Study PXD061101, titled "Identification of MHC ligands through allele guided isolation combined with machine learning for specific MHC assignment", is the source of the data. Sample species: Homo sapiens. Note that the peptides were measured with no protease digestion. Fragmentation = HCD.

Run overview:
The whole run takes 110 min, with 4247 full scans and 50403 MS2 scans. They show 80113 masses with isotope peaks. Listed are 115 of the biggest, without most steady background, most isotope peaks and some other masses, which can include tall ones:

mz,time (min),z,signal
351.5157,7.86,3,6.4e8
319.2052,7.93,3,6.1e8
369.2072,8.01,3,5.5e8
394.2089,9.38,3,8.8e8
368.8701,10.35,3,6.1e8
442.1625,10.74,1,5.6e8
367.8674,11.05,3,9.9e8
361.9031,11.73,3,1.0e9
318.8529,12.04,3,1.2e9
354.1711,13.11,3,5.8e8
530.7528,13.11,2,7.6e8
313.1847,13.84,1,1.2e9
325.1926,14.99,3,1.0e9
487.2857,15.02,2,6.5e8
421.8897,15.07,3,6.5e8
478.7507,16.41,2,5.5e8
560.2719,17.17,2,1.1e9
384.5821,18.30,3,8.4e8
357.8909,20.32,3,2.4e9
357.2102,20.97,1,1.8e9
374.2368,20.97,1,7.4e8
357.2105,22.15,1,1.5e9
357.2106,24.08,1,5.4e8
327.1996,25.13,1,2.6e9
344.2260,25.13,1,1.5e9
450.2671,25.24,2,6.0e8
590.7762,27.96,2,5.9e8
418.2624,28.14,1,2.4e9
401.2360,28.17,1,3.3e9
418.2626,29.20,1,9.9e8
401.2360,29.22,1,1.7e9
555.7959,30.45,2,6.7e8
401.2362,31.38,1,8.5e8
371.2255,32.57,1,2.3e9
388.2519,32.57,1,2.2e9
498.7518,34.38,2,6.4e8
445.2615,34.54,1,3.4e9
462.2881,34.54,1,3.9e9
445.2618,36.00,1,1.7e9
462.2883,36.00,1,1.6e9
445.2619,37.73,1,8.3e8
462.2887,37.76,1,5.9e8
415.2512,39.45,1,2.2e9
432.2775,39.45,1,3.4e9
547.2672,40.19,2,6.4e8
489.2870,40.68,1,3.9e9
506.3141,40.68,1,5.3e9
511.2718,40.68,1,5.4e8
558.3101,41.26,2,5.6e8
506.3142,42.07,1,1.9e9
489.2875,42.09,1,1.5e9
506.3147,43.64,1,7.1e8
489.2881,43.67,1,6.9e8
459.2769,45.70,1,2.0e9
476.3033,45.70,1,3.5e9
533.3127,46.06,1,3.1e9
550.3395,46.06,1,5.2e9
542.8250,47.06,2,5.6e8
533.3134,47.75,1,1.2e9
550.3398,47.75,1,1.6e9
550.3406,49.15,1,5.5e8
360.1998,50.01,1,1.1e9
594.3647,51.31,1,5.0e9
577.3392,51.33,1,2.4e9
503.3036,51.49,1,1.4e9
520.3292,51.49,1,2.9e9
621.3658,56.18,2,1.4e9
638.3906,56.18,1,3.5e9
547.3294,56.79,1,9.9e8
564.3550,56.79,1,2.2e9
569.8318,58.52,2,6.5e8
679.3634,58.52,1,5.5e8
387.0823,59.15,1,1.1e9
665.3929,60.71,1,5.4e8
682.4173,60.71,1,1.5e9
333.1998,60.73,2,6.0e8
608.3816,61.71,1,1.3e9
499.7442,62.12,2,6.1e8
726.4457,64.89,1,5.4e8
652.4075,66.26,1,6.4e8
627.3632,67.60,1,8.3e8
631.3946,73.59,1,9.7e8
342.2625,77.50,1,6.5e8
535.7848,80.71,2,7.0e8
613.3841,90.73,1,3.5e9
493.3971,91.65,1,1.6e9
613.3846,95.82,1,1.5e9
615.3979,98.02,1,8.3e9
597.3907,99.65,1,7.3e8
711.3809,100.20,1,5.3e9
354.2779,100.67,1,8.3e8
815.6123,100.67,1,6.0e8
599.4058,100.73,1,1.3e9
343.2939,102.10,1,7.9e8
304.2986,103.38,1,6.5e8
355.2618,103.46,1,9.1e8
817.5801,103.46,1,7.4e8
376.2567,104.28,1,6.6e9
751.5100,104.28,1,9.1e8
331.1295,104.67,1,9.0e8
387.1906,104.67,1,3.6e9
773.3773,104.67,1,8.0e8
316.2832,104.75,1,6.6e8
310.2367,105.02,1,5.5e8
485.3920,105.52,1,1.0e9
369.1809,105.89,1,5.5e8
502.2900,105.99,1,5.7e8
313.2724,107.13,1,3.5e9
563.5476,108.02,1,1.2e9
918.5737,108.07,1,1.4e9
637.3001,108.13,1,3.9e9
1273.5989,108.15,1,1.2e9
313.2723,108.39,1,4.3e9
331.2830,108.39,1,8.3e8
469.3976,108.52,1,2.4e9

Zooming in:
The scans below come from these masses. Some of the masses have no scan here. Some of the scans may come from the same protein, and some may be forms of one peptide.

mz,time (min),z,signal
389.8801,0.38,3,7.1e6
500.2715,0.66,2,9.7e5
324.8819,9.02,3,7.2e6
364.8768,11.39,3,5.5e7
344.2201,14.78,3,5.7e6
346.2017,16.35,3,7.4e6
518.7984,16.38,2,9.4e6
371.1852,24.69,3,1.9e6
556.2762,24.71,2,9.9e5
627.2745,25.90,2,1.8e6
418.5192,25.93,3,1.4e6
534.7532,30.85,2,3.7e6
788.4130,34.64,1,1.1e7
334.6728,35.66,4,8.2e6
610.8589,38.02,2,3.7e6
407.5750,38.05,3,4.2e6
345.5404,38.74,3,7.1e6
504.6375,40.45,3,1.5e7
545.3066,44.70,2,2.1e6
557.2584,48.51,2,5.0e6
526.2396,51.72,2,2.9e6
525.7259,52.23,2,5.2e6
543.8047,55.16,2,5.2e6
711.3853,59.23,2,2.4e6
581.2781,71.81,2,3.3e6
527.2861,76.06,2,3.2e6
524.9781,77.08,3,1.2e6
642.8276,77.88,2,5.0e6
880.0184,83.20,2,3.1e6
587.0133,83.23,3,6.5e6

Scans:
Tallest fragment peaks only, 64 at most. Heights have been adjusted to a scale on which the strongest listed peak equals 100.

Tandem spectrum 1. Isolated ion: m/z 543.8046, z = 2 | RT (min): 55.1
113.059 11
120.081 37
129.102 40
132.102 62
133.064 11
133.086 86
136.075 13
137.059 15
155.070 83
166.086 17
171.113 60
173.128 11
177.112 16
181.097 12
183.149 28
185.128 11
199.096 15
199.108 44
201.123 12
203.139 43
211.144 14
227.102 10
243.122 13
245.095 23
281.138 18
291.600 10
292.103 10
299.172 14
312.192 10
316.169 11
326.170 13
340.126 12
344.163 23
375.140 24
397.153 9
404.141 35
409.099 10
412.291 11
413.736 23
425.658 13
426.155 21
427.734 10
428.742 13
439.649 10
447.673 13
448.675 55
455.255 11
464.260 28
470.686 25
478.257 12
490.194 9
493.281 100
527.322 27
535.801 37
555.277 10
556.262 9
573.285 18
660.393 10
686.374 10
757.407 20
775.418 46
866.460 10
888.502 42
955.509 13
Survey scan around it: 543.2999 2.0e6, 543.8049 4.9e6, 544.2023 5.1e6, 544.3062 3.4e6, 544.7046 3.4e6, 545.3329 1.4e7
Call: TPLDEKSLAL
Confidence: very high
From: Mortality factor 4-like protein 1 (MORF4L1, Q9UBU8) (or a close relative)
Interpreted peaks: 132.102 -> y1; 171.113 -> a2; 181.097 -> b2-H2O; 185.128 -> y2-H2O; 199.108 -> b2; 203.139 -> y2; 312.192 -> b3; 326.170 -> internal-PLD; 478.257 -> b9^2; 493.281 -> y9^2; 556.262 -> b5; 660.393 -> y6; 757.407 -> y7-H2O; 775.418 -> y7; 866.460 -> b8-H2O; 888.502 -> y8; 955.509 -> b9

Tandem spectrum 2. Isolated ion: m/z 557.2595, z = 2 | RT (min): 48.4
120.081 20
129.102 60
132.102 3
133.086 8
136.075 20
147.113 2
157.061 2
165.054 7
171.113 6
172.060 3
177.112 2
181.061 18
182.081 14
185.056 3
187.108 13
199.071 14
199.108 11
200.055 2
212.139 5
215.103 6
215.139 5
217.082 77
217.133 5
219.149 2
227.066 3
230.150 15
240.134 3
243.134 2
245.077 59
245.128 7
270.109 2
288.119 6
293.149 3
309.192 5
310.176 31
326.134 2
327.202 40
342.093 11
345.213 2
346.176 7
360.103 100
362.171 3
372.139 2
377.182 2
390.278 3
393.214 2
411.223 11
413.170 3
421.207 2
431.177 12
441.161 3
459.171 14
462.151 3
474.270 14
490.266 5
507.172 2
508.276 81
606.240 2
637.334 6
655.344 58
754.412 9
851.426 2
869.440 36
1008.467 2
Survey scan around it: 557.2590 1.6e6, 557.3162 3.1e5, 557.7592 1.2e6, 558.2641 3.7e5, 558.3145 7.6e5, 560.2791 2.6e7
Call: DEDVFPTKY
Confidence: very high
From: MOB kinase activator 2 (MOB2, Q70IA6)
Interpreted peaks: 120.081 -> immonium F; 136.075 -> immonium Y; 171.113 -> internal-PT-CO; 182.081 -> y1; 187.108 -> internal-DV-CO; 199.108 -> internal-PT; 212.139 -> internal-TK-H2O; 215.103 -> internal-DV; 217.082 -> a2; 217.133 -> internal-FP-CO; 227.066 -> b2-H2O; 230.150 -> internal-TK; 245.077 -> b2; 245.128 -> internal-FP; 293.149 -> y2-NH3; 309.192 -> internal-PTK-H2O; 310.176 -> y2; 327.202 -> internal-PTK; 342.093 -> b3-H2O; 346.176 -> internal-FPT; 360.103 -> b3; 362.171 -> internal-DVF; 393.214 -> y3-H2O; 411.223 -> y3; 431.177 -> a4; 441.161 -> b4-H2O; 459.171 -> b4; 474.270 -> internal-FPTK; 490.266 -> y4-H2O; 508.276 -> y4; 606.240 -> b5; 637.334 -> y5-H2O; 655.344 -> y5; 754.412 -> y6; 851.426 -> y7-H2O; 869.440 -> y7

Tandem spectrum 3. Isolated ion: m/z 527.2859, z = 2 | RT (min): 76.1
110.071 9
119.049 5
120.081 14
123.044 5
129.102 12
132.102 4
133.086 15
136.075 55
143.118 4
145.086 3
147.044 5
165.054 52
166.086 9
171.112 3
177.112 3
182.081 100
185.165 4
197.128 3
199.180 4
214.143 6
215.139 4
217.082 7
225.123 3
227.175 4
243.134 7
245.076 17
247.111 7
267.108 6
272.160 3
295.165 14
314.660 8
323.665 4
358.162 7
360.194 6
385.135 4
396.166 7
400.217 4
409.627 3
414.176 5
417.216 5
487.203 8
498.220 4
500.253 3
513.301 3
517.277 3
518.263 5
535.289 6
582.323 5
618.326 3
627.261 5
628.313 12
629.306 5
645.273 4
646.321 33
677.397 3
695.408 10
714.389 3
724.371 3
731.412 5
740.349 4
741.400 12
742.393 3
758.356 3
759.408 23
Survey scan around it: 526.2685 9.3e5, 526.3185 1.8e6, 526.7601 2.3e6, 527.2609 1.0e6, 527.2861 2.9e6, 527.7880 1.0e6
Call: VM(ox)LGTQLLY
Confidence: very high
From: Mortality factor 4-like protein 1 (MORF4L1, Q9UBU8) (or a close relative)
Interpreted peaks: 136.075 -> immonium Y; 143.118 -> internal-LG-CO; 171.112 -> internal-LG; 182.081 -> y1; 199.180 -> internal-LL-CO; 227.175 -> internal-LL; 247.111 -> b2; 272.160 -> internal-LGT; 295.165 -> y2; 360.194 -> b3; 400.217 -> internal-LGTQ; 417.216 -> b4; 500.253 -> b5-H2O; 518.263 -> b5; 582.323 -> b6-CH4SO; 618.326 -> a6; 628.313 -> b6-H2O; 646.321 -> b6; 695.408 -> b7-CH4SO; 731.412 -> a7; 741.400 -> b7-H2O; 759.408 -> b7

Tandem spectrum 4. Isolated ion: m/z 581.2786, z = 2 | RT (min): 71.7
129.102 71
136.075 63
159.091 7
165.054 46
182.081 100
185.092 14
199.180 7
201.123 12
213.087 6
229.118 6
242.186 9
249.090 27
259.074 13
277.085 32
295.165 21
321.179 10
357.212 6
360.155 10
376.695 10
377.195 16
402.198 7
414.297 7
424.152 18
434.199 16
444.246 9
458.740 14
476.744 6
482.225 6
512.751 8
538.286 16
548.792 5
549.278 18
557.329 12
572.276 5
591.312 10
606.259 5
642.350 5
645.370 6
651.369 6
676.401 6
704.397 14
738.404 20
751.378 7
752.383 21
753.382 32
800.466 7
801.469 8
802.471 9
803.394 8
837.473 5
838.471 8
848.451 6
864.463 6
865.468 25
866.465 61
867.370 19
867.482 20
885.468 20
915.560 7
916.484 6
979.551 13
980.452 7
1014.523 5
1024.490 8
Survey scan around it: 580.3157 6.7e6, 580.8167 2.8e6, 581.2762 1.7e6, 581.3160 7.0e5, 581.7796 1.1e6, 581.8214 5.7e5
Call: M(ox)EFSLKDLY
Confidence: very high
From: DNA helicase MCM8 (MCM8, Q9UJA3)
Interpreted peaks: 136.075 -> immonium Y; 182.081 -> y1; 213.087 -> b2-CH4SO; 249.090 -> a2; 259.074 -> b2-H2O; 277.085 -> b2; 295.165 -> y2; 357.212 -> internal-LKD; 360.155 -> b3-CH4SO; 424.152 -> b3; 434.199 -> b7^2; 444.246 -> internal-SLKD; 482.225 -> b8-NH3^2; 538.286 -> y4; 549.278 -> precursor-CH4SO^2; 572.276 -> precursor-H2O^2; 606.259 -> b5-H2O; 651.369 -> y5; 738.404 -> y6; 803.394 -> b7-CH4SO; 885.468 -> y7

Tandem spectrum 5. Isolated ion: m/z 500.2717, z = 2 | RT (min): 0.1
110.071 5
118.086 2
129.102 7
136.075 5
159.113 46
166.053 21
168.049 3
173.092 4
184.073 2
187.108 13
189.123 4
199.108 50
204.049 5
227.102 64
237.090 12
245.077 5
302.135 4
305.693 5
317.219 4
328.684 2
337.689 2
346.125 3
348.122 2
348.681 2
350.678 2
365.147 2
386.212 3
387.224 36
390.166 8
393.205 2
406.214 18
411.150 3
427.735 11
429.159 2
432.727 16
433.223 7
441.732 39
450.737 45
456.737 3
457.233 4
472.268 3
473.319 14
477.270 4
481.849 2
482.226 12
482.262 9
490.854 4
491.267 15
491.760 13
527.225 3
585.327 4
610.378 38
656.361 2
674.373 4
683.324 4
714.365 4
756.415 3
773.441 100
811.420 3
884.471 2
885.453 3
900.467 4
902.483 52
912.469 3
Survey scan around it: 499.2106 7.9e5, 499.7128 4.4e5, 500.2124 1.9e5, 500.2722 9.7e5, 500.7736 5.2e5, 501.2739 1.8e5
Call: PEYHRKAV
Confidence: very high
From: Mortality factor 4-like protein 1 (MORF4L1, Q9UBU8)
Interpreted peaks: 110.071 -> immonium H; 118.086 -> y1; 136.075 -> immonium Y; 189.123 -> y2; 199.108 -> a2; 227.102 -> b2; 305.693 -> y5^2; 317.219 -> y3; 387.224 -> y6^2; 390.166 -> b3; 406.214 -> b6^2; 432.727 -> b7-H2O^2; 433.223 -> b7-NH3^2; 441.732 -> b7^2; 457.233 -> internal-YHR; 473.319 -> y4; 491.267 -> precursor-H2O^2; 491.760 -> precursor-NH3^2; 527.225 -> b4; 585.327 -> internal-YHRK; 610.378 -> y5; 683.324 -> b5; 756.415 -> y6-NH3; 773.441 -> y6; 811.420 -> b6; 884.471 -> y7-H2O; 885.453 -> y7-NH3; 902.483 -> y7

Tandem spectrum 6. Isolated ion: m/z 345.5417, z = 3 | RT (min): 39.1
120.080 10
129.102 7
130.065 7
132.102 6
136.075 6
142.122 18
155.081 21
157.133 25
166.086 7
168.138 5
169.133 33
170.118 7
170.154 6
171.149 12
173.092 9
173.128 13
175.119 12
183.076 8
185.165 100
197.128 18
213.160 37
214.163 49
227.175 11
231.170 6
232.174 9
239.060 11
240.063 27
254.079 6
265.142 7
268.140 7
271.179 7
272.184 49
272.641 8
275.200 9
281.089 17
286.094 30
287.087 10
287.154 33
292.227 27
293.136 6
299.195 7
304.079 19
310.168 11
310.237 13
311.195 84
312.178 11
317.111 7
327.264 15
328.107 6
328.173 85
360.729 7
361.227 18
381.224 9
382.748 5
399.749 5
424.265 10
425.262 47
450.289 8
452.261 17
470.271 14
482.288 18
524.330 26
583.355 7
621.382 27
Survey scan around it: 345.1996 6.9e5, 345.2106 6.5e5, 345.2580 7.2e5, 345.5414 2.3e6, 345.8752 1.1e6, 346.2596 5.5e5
Call: unknown

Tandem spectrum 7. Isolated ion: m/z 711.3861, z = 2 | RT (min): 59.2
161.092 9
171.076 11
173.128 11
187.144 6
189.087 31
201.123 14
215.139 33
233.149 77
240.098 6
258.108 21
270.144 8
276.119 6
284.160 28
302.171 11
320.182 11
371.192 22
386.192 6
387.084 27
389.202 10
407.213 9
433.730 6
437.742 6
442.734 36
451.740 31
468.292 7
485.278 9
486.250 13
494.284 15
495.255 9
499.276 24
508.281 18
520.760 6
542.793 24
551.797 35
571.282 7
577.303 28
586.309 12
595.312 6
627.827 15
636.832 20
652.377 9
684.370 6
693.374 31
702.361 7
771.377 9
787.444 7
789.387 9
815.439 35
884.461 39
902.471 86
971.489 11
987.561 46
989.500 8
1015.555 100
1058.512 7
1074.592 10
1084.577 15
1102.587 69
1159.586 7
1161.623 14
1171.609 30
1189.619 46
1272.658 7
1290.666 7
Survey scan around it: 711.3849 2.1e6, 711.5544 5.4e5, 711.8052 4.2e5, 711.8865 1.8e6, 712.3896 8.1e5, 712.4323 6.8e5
Call: LPRTPSYSISSTL
Confidence: very high
From: Ubiquitin carboxyl-terminal hydrolase 10 (USP10, Q14694)
Interpreted peaks: 161.092 -> internal-ST-CO; 171.076 -> internal-ST-H2O; 173.128 -> internal-SI-CO; 189.087 -> internal-ST; 201.123 -> internal-SI; 215.139 -> y2-H2O; 233.149 -> y2; 258.108 -> internal-SST-H2O; 276.119 -> internal-SST; 302.171 -> y3-H2O; 320.182 -> y3; 389.202 -> y4-H2O; 407.213 -> y4; 442.734 -> b8-H2O^2; 451.740 -> b8^2; 468.292 -> b4; 499.276 -> b9-H2O^2; 508.281 -> b9^2; 542.793 -> b10-H2O^2; 551.797 -> b10^2; 586.309 -> b11-H2O^2; 595.312 -> b11^2; 636.832 -> b12-H2O^2; 652.377 -> b6; 787.444 -> a7; 815.439 -> b7; 884.461 -> b8-H2O; 902.471 -> b8; 987.561 -> a9; 1015.555 -> b9; 1074.592 -> a10; 1084.577 -> b10-H2O; 1102.587 -> b10; 1161.623 -> a11; 1171.609 -> b11-H2O; 1189.619 -> b11; 1272.658 -> b12-H2O; 1290.666 -> b12

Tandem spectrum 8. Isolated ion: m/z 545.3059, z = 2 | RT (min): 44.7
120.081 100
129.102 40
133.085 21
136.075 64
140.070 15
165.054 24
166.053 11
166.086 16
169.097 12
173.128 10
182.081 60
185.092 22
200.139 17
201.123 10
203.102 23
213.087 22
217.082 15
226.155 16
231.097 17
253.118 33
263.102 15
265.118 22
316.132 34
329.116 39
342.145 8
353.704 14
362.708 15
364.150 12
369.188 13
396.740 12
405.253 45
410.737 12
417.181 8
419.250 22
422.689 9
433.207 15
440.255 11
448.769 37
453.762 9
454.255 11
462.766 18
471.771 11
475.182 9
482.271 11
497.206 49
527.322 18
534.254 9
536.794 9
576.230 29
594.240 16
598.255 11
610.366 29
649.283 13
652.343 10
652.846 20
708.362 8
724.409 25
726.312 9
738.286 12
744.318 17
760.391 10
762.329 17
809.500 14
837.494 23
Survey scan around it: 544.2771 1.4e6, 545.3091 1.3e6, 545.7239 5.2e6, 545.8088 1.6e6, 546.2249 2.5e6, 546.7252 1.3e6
Call: RPDLKNISF
Confidence: very high
From: Layilin (LAYN, Q6UX15)
Interpreted peaks: 120.081 -> immonium F; 166.086 -> y1; 253.118 -> y2; 353.704 -> b6-H2O^2; 362.708 -> b6^2; 369.188 -> b3; 410.737 -> b7-NH3^2; 419.250 -> b7^2; 453.762 -> b8-H2O^2; 454.255 -> b8-NH3^2; 462.766 -> b8^2; 482.271 -> b4; 536.794 -> precursor-NH3^2; 610.366 -> b5; 724.409 -> b6; 809.500 -> a7; 837.494 -> b7

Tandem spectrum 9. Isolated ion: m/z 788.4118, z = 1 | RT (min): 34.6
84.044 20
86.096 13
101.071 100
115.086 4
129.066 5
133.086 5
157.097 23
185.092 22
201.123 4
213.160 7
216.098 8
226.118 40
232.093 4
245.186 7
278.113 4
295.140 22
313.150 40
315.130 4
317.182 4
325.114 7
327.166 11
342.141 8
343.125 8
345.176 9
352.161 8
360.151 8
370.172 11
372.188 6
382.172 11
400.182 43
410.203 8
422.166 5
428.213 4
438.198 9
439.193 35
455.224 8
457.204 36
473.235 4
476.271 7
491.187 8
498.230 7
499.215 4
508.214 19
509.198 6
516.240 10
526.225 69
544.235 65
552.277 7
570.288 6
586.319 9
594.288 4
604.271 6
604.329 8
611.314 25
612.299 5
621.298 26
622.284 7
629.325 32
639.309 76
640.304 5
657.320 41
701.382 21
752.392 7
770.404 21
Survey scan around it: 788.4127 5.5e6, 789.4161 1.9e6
Call: SPQSGSIL
Confidence: very high
From: Pre-B-cell leukemia transcription factor-interacting protein 1 (PBXIP1, Q96AQ6)
Interpreted peaks: 84.044 -> immonium Q-NH3; 86.096 -> immonium L/I; 101.071 -> immonium Q; 157.097 -> a2; 185.092 -> b2; 201.123 -> internal-SI; 216.098 -> internal-QS; 226.118 -> internal-PQ; 232.093 -> internal-SGS; 245.186 -> y2; 313.150 -> b3; 345.176 -> internal-SGSI; 360.151 -> internal-QSGS; 370.172 -> internal-PQSG; 372.188 -> a4; 382.172 -> b4-H2O; 400.182 -> b4; 439.193 -> b5-H2O; 457.204 -> b5; 476.271 -> y5; 516.240 -> a6; 526.225 -> b6-H2O; 544.235 -> b6; 570.288 -> internal-PQSGSI; 586.319 -> y6-H2O; 604.329 -> y6; 629.325 -> a7; 639.309 -> b7-H2O; 657.320 -> b7; 701.382 -> y7; 770.404 -> precursor-H2O

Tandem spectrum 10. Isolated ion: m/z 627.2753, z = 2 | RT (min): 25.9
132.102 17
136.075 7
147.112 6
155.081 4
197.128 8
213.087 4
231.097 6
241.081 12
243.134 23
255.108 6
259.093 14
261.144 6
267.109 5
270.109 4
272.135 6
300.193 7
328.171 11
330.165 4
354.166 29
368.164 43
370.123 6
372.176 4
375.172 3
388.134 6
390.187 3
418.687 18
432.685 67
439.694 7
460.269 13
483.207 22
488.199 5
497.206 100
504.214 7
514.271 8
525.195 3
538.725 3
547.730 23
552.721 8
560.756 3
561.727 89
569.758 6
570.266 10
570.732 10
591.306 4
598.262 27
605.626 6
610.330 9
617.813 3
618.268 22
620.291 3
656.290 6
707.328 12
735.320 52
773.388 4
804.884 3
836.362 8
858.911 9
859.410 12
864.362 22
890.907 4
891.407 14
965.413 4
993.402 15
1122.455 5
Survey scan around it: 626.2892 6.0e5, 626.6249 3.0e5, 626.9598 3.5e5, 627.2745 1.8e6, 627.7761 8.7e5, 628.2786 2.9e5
Call: DRYYHEEEL
Confidence: very high
From: Carboxypeptidase D (CPD, O75976)
Interpreted peaks: 132.102 -> y1; 136.075 -> immonium Y; 231.097 -> internal-EE-CO; 241.081 -> internal-EE-H2O; 243.134 -> y2-H2O; 255.108 -> b2-NH3; 259.093 -> internal-EE; 261.144 -> y2; 267.109 -> internal-HE; 272.135 -> b2; 368.164 -> b5^2; 370.123 -> internal-EEE-H2O; 372.176 -> y3-H2O; 388.134 -> internal-EEE; 390.187 -> y3; 432.685 -> b6^2; 488.199 -> b7-H2O^2; 497.206 -> b7^2; 525.195 -> internal-HEEE; 552.721 -> b8-H2O^2; 560.756 -> y8-H2O^2; 561.727 -> b8^2; 569.758 -> y8^2; 570.266 -> a4; 598.262 -> b4; 618.268 -> precursor-H2O^2; 620.291 -> internal-RYYH; 656.290 -> y5; 707.328 -> a5; 735.320 -> b5; 836.362 -> a6; 864.362 -> b6; 965.413 -> a7; 993.402 -> b7; 1122.455 -> b8

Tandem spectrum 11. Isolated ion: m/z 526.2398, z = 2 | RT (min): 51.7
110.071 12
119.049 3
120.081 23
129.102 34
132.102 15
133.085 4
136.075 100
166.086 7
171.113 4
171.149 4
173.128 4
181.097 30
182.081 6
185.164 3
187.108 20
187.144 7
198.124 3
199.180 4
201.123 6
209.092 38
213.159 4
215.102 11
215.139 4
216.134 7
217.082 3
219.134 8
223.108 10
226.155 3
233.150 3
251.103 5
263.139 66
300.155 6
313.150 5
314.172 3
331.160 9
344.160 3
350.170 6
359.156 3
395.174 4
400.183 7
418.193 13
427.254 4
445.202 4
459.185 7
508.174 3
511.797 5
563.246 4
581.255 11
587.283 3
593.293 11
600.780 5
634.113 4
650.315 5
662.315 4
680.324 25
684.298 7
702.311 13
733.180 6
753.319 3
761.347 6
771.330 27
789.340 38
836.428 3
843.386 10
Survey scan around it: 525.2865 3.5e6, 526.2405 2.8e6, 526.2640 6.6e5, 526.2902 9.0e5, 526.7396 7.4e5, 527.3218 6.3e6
Call: (pyro)-QPYSKDSPF
Confidence: very high
From: DNA repair protein XRCC1 (XRCC1, P18887)
Interpreted peaks: 120.081 -> immonium F; 136.075 -> immonium Y; 166.086 -> y1; 181.097 -> a2; 198.124 -> internal-SK-H2O; 209.092 -> b2; 216.134 -> internal-SK; 223.108 -> internal-YS-CO; 251.103 -> internal-YS; 263.139 -> y2; 313.150 -> internal-SKD-H2O; 331.160 -> internal-SKD; 344.160 -> a3; 350.170 -> y3; 395.174 -> b7^2; 418.193 -> internal-SKDS; 459.185 -> b4; 587.283 -> b5; 593.293 -> y5; 662.315 -> y6-H2O; 680.324 -> y6; 684.298 -> b6-H2O; 702.311 -> b6; 761.347 -> a7; 771.330 -> b7-H2O; 789.340 -> b7; 843.386 -> y7

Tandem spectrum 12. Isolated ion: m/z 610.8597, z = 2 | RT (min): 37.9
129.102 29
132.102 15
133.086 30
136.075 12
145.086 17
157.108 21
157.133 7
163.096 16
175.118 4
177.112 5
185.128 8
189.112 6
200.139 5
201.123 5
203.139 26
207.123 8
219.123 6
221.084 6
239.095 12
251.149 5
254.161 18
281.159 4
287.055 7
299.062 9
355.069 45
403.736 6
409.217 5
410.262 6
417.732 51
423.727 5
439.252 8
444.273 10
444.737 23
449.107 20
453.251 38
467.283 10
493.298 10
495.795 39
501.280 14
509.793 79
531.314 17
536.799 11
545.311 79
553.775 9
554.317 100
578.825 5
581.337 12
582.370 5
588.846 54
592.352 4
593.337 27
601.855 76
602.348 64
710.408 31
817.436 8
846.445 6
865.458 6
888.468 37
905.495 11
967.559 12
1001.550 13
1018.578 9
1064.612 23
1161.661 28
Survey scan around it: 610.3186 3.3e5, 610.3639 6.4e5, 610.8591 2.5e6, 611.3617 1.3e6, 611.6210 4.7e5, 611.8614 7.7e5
Call: RPRTPPEAIAL
Confidence: very high
From: Glycogen synthase kinase-3 beta (GSK3B, P49841)
Interpreted peaks: 132.102 -> y1; 185.128 -> y2-H2O; 203.139 -> y2; 254.161 -> b2; 409.217 -> b7-NH3^2; 410.262 -> b3; 417.732 -> b7^2; 444.737 -> b8-NH3^2; 453.251 -> b8^2; 493.298 -> b4-H2O; 501.280 -> b9-NH3^2; 509.793 -> b9^2; 536.799 -> b10-NH3^2; 545.311 -> b10^2; 601.855 -> precursor-H2O^2; 602.348 -> precursor-NH3^2; 710.408 -> y7; 817.436 -> b7-NH3; 888.468 -> b8-NH3; 905.495 -> b8; 967.559 -> y9; 1001.550 -> b9-NH3; 1018.578 -> b9; 1064.612 -> y10

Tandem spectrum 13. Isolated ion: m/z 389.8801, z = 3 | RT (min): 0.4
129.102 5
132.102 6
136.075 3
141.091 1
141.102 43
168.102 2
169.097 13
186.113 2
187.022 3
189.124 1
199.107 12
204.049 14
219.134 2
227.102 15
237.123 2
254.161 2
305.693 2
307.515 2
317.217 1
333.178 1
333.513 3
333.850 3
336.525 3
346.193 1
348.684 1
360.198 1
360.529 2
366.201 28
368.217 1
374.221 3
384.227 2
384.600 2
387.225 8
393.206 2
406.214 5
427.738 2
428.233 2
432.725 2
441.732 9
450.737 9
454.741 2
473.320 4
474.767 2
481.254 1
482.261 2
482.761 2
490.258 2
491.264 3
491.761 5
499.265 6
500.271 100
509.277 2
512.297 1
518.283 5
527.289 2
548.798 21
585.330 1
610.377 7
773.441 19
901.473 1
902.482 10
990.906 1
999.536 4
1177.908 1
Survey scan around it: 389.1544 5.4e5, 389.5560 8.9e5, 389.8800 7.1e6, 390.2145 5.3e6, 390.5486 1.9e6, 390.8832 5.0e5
Compared with scan 5, the neutral mass is about 168.09 Da heavier. Recurring here: scan 5's y2, y3, y4, y5, y5^2, y6, y6^2 and y7. Moved by the same mass, divided by the ion's charge: scan 5's b6^2 to 490.258 (b8^2 here).
Call: APPEYHRKAV
Confidence: very high
From: Mortality factor 4-like protein 1 (MORF4L1, Q9UBU8)
Interpreted peaks: 136.075 -> immonium Y; 141.102 -> a2; 169.097 -> b2; 189.124 -> y2; 199.107 -> internal-PE-CO; 227.102 -> internal-PE; 305.693 -> y5^2; 317.217 -> y3; 333.850 -> y8^3; 366.201 -> y9^3; 387.225 -> y6^2; 473.320 -> y4; 481.254 -> b8-H2O^2; 490.258 -> b8^2; 491.264 -> y8-H2O^2; 491.761 -> y8-NH3^2; 500.271 -> y8^2; 548.798 -> y9^2; 610.377 -> y5; 773.441 -> y6; 902.482 -> y7; 999.536 -> y8

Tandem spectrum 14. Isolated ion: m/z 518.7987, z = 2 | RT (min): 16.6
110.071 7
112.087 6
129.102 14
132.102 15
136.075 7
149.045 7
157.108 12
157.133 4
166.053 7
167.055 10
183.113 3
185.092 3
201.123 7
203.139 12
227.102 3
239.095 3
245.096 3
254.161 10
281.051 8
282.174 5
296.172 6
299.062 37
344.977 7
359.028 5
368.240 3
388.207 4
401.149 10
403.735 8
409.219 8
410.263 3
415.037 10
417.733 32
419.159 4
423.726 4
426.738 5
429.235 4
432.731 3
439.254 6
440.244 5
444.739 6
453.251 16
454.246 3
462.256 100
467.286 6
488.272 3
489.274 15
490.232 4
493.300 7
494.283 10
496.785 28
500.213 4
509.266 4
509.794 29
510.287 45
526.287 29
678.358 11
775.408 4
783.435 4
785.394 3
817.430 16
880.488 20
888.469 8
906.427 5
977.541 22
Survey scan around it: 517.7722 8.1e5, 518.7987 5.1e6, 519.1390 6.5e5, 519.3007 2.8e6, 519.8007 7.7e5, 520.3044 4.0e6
Relative to scan 12, this peptide measures about 184.12 Da lighter. Shared peaks include scan 12's b2, b3, b7^2, b8^2, y1 and y2. Shifted by that mass: that scan's y7 to 526.287 (y5 here), y9 to 783.435 (y7 here), y10 to 880.488 (y8 here).
Call: RPRTPPEAI
Confidence: very high
From: Glycogen synthase kinase-3 beta (GSK3B, P49841)
Interpreted peaks: 112.087 -> immonium R-NH3; 132.102 -> y1; 203.139 -> y2; 254.161 -> b2; 296.172 -> b5-NH3^2; 409.219 -> b7-NH3^2; 410.263 -> b3; 417.733 -> b7^2; 429.235 -> y4; 444.739 -> b8-NH3^2; 453.251 -> b8^2; 493.300 -> b4-H2O; 494.283 -> b4-NH3; 509.794 -> precursor-H2O^2; 510.287 -> precursor-NH3^2; 526.287 -> y5; 678.358 -> internal-PRTPPE; 783.435 -> y7; 817.430 -> b7-NH3; 880.488 -> y8; 888.469 -> b8-NH3

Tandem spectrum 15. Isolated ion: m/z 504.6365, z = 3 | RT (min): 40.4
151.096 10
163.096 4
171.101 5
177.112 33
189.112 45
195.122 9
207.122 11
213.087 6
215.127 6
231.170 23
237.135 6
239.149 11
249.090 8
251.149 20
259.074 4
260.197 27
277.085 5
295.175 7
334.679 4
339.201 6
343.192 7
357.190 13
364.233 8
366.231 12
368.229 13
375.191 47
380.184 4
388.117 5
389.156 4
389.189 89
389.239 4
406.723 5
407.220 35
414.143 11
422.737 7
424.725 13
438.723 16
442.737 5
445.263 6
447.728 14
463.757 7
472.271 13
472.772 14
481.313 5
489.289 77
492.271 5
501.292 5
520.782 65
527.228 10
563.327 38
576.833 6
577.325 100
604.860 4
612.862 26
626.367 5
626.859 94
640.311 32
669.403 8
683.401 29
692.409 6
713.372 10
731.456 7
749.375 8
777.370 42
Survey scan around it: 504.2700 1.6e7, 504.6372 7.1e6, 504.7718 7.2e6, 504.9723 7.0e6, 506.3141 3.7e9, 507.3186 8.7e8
Call: RVRNATDAVGIVLK
Confidence: very high
From: Small ribosomal subunit protein mS29 (DAP3, P51398)
Interpreted peaks: 239.149 -> b2-NH3; 260.197 -> y2; 407.220 -> b7^2; 442.737 -> b8^2; 492.271 -> b9^2; 520.782 -> b10^2; 577.325 -> b11^2; 626.859 -> b12^2; 669.403 -> y13-H2O^2; 683.401 -> b13^2

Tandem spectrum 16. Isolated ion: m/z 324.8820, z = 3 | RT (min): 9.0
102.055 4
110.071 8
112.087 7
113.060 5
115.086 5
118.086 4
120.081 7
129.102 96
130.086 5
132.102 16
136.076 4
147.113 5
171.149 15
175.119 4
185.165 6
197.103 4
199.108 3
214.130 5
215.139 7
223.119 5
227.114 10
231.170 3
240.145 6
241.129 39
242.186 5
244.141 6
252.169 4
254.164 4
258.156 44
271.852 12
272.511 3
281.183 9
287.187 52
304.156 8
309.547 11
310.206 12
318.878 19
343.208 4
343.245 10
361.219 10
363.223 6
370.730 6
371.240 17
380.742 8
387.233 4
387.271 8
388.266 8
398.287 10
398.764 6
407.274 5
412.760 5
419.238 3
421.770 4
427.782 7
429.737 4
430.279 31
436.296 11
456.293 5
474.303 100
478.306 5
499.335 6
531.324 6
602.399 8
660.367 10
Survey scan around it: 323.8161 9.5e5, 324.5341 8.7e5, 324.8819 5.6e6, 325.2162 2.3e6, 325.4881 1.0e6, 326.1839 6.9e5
Call: TRLKSRVL
Confidence: very high
From: Hepatoma-derived growth factor-related protein 2 (HDGFL2, Q7Z4V5)
Interpreted peaks: 112.087 -> immonium R-NH3; 132.102 -> y1; 231.170 -> y2; 240.145 -> b2-H2O; 241.129 -> b2-NH3; 242.186 -> internal-LK; 244.141 -> internal-SR; 258.156 -> b2; 318.878 -> precursor-H2O^3; 343.208 -> internal-SRV; 343.245 -> a3; 363.223 -> b6-NH3^2; 371.240 -> b3; 387.271 -> y3; 398.287 -> internal-RLK; 412.760 -> b7-NH3^2; 427.782 -> y7-NH3^2; 436.296 -> y7^2; 456.293 -> y4-H2O; 474.303 -> y4; 499.335 -> b4; 602.399 -> y5

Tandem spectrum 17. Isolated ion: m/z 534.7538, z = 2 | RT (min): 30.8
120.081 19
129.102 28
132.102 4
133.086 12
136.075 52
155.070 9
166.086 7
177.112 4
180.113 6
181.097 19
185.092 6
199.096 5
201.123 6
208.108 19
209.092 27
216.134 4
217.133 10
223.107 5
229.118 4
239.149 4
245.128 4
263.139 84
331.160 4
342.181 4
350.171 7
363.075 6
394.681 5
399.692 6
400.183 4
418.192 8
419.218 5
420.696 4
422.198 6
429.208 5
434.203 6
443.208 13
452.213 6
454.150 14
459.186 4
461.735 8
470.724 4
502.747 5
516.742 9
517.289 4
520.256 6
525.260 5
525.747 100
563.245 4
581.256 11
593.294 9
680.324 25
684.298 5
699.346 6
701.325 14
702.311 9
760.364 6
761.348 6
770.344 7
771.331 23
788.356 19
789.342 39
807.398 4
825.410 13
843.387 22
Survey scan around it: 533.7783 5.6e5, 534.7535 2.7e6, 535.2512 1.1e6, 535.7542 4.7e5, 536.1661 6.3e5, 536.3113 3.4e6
Relative to scan 11, this peptide measures about 17.03 Da heavier. Shared peaks include that scan's y1, y2, y3, y5, y6 and y7.
Call: QPYSKDSPF
Confidence: very high
From: DNA repair protein XRCC1 (XRCC1, P18887)
Interpreted peaks: 120.081 -> immonium F; 136.075 -> immonium Y; 166.086 -> y1; 185.092 -> internal-SP; 208.108 -> b2-H2O; 209.092 -> b2-NH3; 216.134 -> internal-SK; 245.128 -> y2-H2O; 263.139 -> y2; 331.160 -> internal-SKD; 350.171 -> y3; 394.681 -> b7-H2O^2; 418.192 -> internal-SKDS; 422.198 -> y7^2; 443.208 -> b8-H2O^2; 452.213 -> b8^2; 459.186 -> b4-NH3; 470.724 -> y8^2; 525.747 -> precursor-H2O^2; 593.294 -> y5; 680.324 -> y6; 701.325 -> b6-H2O; 702.311 -> b6-NH3; 788.356 -> b7-H2O; 789.342 -> b7-NH3; 843.387 -> y7

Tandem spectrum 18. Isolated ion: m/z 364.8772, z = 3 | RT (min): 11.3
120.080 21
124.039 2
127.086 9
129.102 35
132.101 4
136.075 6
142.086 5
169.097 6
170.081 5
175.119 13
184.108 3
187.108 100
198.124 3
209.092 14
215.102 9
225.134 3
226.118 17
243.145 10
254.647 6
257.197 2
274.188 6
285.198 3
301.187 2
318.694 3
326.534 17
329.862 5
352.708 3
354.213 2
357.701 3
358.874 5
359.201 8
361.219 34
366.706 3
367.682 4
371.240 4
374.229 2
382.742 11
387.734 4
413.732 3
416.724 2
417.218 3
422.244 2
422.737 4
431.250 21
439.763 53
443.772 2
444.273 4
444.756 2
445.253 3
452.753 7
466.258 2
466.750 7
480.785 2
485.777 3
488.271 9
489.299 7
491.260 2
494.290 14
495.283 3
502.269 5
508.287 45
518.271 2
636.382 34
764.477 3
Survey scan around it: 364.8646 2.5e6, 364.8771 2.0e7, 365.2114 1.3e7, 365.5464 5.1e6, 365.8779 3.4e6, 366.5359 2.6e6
Call: DVNKKFSVR
Confidence: very high
From: Vacuolar protein sorting-associated protein 26A (VPS26A, O75436)
Interpreted peaks: 120.080 -> immonium F; 175.119 -> y1; 187.108 -> a2; 215.102 -> b2; 243.145 -> internal-NK; 254.647 -> y4^2; 257.197 -> internal-KK; 274.188 -> y2; 318.694 -> y5^2; 326.534 -> y8^3; 357.701 -> b6-H2O^2; 358.874 -> precursor-H2O^3; 359.201 -> precursor-NH3^3; 361.219 -> y3; 366.706 -> b6^2; 371.240 -> internal-NKK; 374.229 -> y6-NH3^2; 382.742 -> y6^2; 431.250 -> y7-NH3^2; 439.763 -> y7^2; 480.785 -> y8-NH3^2; 489.299 -> y8^2; 491.260 -> y4-NH3; 508.287 -> y4; 636.382 -> y5; 764.477 -> y6

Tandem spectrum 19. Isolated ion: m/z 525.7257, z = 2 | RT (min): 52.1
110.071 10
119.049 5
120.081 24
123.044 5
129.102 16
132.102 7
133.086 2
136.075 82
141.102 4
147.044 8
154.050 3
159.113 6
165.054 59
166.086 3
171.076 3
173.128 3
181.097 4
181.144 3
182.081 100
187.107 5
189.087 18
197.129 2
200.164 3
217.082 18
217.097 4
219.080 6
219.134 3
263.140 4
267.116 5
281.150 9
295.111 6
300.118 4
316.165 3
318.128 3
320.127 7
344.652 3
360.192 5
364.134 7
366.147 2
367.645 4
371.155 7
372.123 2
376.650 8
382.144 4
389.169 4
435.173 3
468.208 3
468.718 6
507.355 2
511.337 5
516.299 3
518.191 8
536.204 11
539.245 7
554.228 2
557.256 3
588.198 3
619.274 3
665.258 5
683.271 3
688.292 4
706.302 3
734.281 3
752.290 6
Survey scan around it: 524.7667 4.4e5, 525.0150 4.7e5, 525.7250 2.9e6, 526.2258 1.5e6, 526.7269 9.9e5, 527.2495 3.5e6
Call: SETAM(ox)FSVY
Confidence: very high
From: Protein phosphatase 1G (PPM1G, O15355)
Interpreted peaks: 120.081 -> immonium F; 136.075 -> immonium Y; 159.113 -> internal-SV-CO; 182.081 -> y1; 187.107 -> internal-SV; 189.087 -> a2; 217.082 -> b2; 219.080 -> internal-AM(ox); 263.140 -> y2-H2O; 267.116 -> internal-M(ox)F-CO; 281.150 -> y2; 295.111 -> internal-M(ox)F; 300.118 -> b3-H2O; 318.128 -> b3; 320.127 -> internal-TAM(ox); 364.134 -> internal-M(ox)FS-H2O; 366.147 -> internal-AM(ox)F; 371.155 -> b4-H2O; 382.144 -> internal-M(ox)FS; 389.169 -> b4; 518.191 -> b5-H2O; 536.204 -> b5; 619.274 -> b6-CH4SO; 665.258 -> b6-H2O; 683.271 -> b6; 706.302 -> b7-CH4SO; 752.290 -> b7-H2O

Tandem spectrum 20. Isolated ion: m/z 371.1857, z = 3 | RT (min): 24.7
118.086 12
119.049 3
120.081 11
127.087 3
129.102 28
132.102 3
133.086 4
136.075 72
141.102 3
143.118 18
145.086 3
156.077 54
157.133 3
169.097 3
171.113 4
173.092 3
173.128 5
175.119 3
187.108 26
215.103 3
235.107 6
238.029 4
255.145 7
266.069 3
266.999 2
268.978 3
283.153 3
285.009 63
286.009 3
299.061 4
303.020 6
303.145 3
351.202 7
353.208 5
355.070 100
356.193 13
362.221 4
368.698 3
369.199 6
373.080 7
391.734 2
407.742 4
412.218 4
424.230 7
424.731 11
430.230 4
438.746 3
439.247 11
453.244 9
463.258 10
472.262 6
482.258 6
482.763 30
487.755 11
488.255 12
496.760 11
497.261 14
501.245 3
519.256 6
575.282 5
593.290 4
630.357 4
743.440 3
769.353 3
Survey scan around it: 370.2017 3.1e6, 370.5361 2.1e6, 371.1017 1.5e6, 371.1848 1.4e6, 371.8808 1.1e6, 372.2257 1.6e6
Call: DVKSYYTVH
Confidence: very high
From: Tyrosine-protein phosphatase non-receptor type 2 (PTPN2, P17706)
Interpreted peaks: 136.075 -> immonium Y; 156.077 -> y1; 187.108 -> a2; 215.103 -> b2; 255.145 -> y2; 356.193 -> y3; 412.218 -> b4-H2O; 430.230 -> b4; 501.245 -> y4-H2O; 519.256 -> y4; 575.282 -> b5-H2O; 593.290 -> b5; 769.353 -> y6

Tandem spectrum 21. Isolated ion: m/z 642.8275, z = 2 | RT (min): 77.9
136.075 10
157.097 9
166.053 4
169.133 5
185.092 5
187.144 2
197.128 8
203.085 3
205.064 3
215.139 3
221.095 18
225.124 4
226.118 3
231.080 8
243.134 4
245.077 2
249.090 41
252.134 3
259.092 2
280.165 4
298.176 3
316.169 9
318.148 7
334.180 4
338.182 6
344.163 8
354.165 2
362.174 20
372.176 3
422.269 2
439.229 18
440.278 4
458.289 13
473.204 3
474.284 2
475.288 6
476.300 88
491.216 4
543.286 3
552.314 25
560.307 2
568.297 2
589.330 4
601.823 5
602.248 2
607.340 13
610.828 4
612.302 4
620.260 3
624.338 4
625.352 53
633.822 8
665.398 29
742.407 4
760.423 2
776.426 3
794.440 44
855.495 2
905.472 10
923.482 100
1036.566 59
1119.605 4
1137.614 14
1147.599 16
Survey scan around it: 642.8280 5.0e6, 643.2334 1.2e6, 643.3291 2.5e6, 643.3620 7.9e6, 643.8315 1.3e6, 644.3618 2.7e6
Call: M(ox)TIEELLTRY
Confidence: very high
From: Protein phosphatase 1G (PPM1G, O15355)
Interpreted peaks: 136.075 -> immonium Y; 185.092 -> b2-CH4SO; 187.144 -> internal-TI-CO; 197.128 -> internal-TI-H2O; 215.139 -> internal-TI; 221.095 -> a2; 225.124 -> internal-IE-H2O; 231.080 -> b2-H2O; 243.134 -> internal-IE; 249.090 -> b2; 259.092 -> internal-EE; 298.176 -> b3-CH4SO; 334.180 -> a3; 338.182 -> y2; 344.163 -> b3-H2O; 354.165 -> internal-IEE-H2O; 362.174 -> b3; 372.176 -> internal-IEE; 439.229 -> y3; 473.204 -> b4-H2O; 491.216 -> b4; 543.286 -> b9-H2O^2; 552.314 -> y4; 560.307 -> y9-H2O^2; 602.248 -> b5-H2O; 610.828 -> precursor-CH4SO^2; 620.260 -> b5; 633.822 -> precursor-H2O^2; 665.398 -> y5; 776.426 -> y6-H2O; 794.440 -> y6; 905.472 -> y7-H2O; 923.482 -> y7; 1036.566 -> y8; 1119.605 -> y9-H2O; 1137.614 -> y9

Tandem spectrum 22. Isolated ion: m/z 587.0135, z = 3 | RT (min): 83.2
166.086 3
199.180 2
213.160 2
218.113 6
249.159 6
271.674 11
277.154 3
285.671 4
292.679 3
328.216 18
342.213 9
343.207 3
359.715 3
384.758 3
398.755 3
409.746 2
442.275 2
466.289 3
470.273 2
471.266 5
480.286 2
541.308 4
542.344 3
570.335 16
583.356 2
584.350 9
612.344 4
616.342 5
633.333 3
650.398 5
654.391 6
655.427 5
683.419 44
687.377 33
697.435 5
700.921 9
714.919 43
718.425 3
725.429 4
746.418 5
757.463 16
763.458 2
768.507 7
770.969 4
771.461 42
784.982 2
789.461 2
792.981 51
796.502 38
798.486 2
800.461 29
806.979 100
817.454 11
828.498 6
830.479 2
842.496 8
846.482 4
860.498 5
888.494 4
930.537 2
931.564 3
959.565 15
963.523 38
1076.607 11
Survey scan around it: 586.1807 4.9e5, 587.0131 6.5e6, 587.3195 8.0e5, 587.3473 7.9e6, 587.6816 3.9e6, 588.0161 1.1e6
Call: VSRQVLIYLARELAAG
Confidence: very high
From: Carboxypeptidase D (CPD, O75976)
Interpreted peaks: 213.160 -> internal-VL; 218.113 -> y3; 277.154 -> b5-NH3^2; 285.671 -> b5^2; 342.213 -> b6^2; 343.207 -> b3; 398.755 -> b7^2; 470.273 -> internal-LARE; 471.266 -> b4; 480.286 -> b8^2; 570.335 -> b5; 616.342 -> y6; 650.398 -> b11^2; 655.427 -> a6; 683.419 -> b6; 687.377 -> y7; 714.919 -> b12^2; 768.507 -> a7; 771.461 -> b13^2; 796.502 -> b7; 800.461 -> y8; 806.979 -> b14^2; 830.479 -> y15^2; 842.496 -> b15^2; 931.564 -> a8; 959.565 -> b8; 963.523 -> y9; 1076.607 -> y10

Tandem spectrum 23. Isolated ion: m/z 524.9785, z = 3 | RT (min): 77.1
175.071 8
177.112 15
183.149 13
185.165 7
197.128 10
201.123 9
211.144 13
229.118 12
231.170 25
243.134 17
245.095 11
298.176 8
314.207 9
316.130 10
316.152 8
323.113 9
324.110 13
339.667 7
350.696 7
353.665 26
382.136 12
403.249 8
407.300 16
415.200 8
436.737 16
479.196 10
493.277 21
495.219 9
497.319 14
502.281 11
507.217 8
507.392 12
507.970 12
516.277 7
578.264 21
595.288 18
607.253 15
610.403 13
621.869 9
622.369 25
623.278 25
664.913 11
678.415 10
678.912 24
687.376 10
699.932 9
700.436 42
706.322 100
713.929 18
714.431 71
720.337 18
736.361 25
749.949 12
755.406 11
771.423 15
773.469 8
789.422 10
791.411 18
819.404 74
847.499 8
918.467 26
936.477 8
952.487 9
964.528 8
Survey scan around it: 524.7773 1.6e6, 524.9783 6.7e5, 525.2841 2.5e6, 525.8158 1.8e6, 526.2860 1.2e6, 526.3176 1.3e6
Compared with scan 22, this peptide measures about 186.10 Da lighter. The peaks in common include that scan's y7. Shifted by that mass, divided by the ion's charge: that scan's b6 to 497.319 (b4 here), b7 to 610.403 (b5 here), b8 to 773.469 (b6 here), b12^2 to 621.869 (b10^2 here), b13^2 to 678.415 (b11^2 here).
Call: RQVLIYLARELAAG
Confidence: high
From: Carboxypeptidase D (CPD, O75976)
Interpreted peaks: 497.319 -> b4; 610.403 -> b5; 621.869 -> b10^2; 678.415 -> b11^2; 687.376 -> y7; 713.929 -> b12^2; 773.469 -> b6

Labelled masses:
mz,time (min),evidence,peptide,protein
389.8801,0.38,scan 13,APPEYHRKAV,MORF4L1
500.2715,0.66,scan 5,PEYHRKAV,MORF4L1
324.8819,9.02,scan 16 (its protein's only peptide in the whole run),TRLKSRVL,HDGFL2 (rests on one peptide)
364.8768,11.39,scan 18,DVNKKFSVR,VPS26A
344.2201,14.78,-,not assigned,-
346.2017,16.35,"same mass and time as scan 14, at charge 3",RPRTPPEAI,GSK3B
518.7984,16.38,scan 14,RPRTPPEAI,GSK3B
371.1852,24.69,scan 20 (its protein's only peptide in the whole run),DVKSYYTVH,PTPN2 (rests on one peptide)
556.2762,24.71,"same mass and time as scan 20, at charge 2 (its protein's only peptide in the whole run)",DVKSYYTVH,PTPN2 (rests on one peptide)
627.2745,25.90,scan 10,DRYYHEEEL,CPD
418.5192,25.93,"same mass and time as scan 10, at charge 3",DRYYHEEEL,CPD
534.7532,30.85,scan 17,QPYSKDSPF,XRCC1
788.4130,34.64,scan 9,SPQSGSIL,PBXIP1
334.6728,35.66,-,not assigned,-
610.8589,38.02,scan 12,RPRTPPEAIAL,GSK3B
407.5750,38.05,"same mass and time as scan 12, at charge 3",RPRTPPEAIAL,GSK3B
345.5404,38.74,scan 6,not assigned,-
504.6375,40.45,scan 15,RVRNATDAVGIVLK,DAP3
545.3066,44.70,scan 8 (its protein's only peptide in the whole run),RPDLKNISF,LAYN (rests on one peptide)
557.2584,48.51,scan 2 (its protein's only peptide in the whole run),DEDVFPTKY,MOB2 (rests on one peptide)
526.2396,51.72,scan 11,(pyro)-QPYSKDSPF,XRCC1
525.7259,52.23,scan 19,SETAM(ox)FSVY,PPM1G
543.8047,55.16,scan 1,TPLDEKSLAL,MORF4L1 (or a close relative)
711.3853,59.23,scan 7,LPRTPSYSISSTL,USP10
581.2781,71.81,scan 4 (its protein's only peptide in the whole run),M(ox)EFSLKDLY,MCM8 (rests on one peptide)
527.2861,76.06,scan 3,VM(ox)LGTQLLY,MORF4L1 (or a close relative)
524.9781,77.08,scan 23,RQVLIYLARELAAG,CPD
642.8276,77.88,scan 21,M(ox)TIEELLTRY,PPM1G
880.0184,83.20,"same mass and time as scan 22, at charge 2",VSRQVLIYLARELAAG,CPD
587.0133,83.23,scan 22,VSRQVLIYLARELAAG,CPD

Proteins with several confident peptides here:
- Scans 1, 3, 5 and 13: 4 peptides of Mortality factor 4-like protein 1 (MORF4L1, Q9UBU8). These scans cover residues 266-274, 316-325 and 353-362 of its 362 residues. 2 of the peptides could also come from a close relative.
- Scans 10, 22 and 23: 3 peptides of Carboxypeptidase D (CPD, O75976). These scans cover residues 56-64 and 144-159 of its 1380 residues.
- Scans 12 and 14: 2 peptides of Glycogen synthase kinase-3 beta (GSK3B, P49841). These scans cover residues 306-316 of its 420 residues.
- Scans 19 and 21: 2 peptides of Protein phosphatase 1G (PPM1G, O15355). These scans cover residues 51-59 and 151-160 of its 546 residues.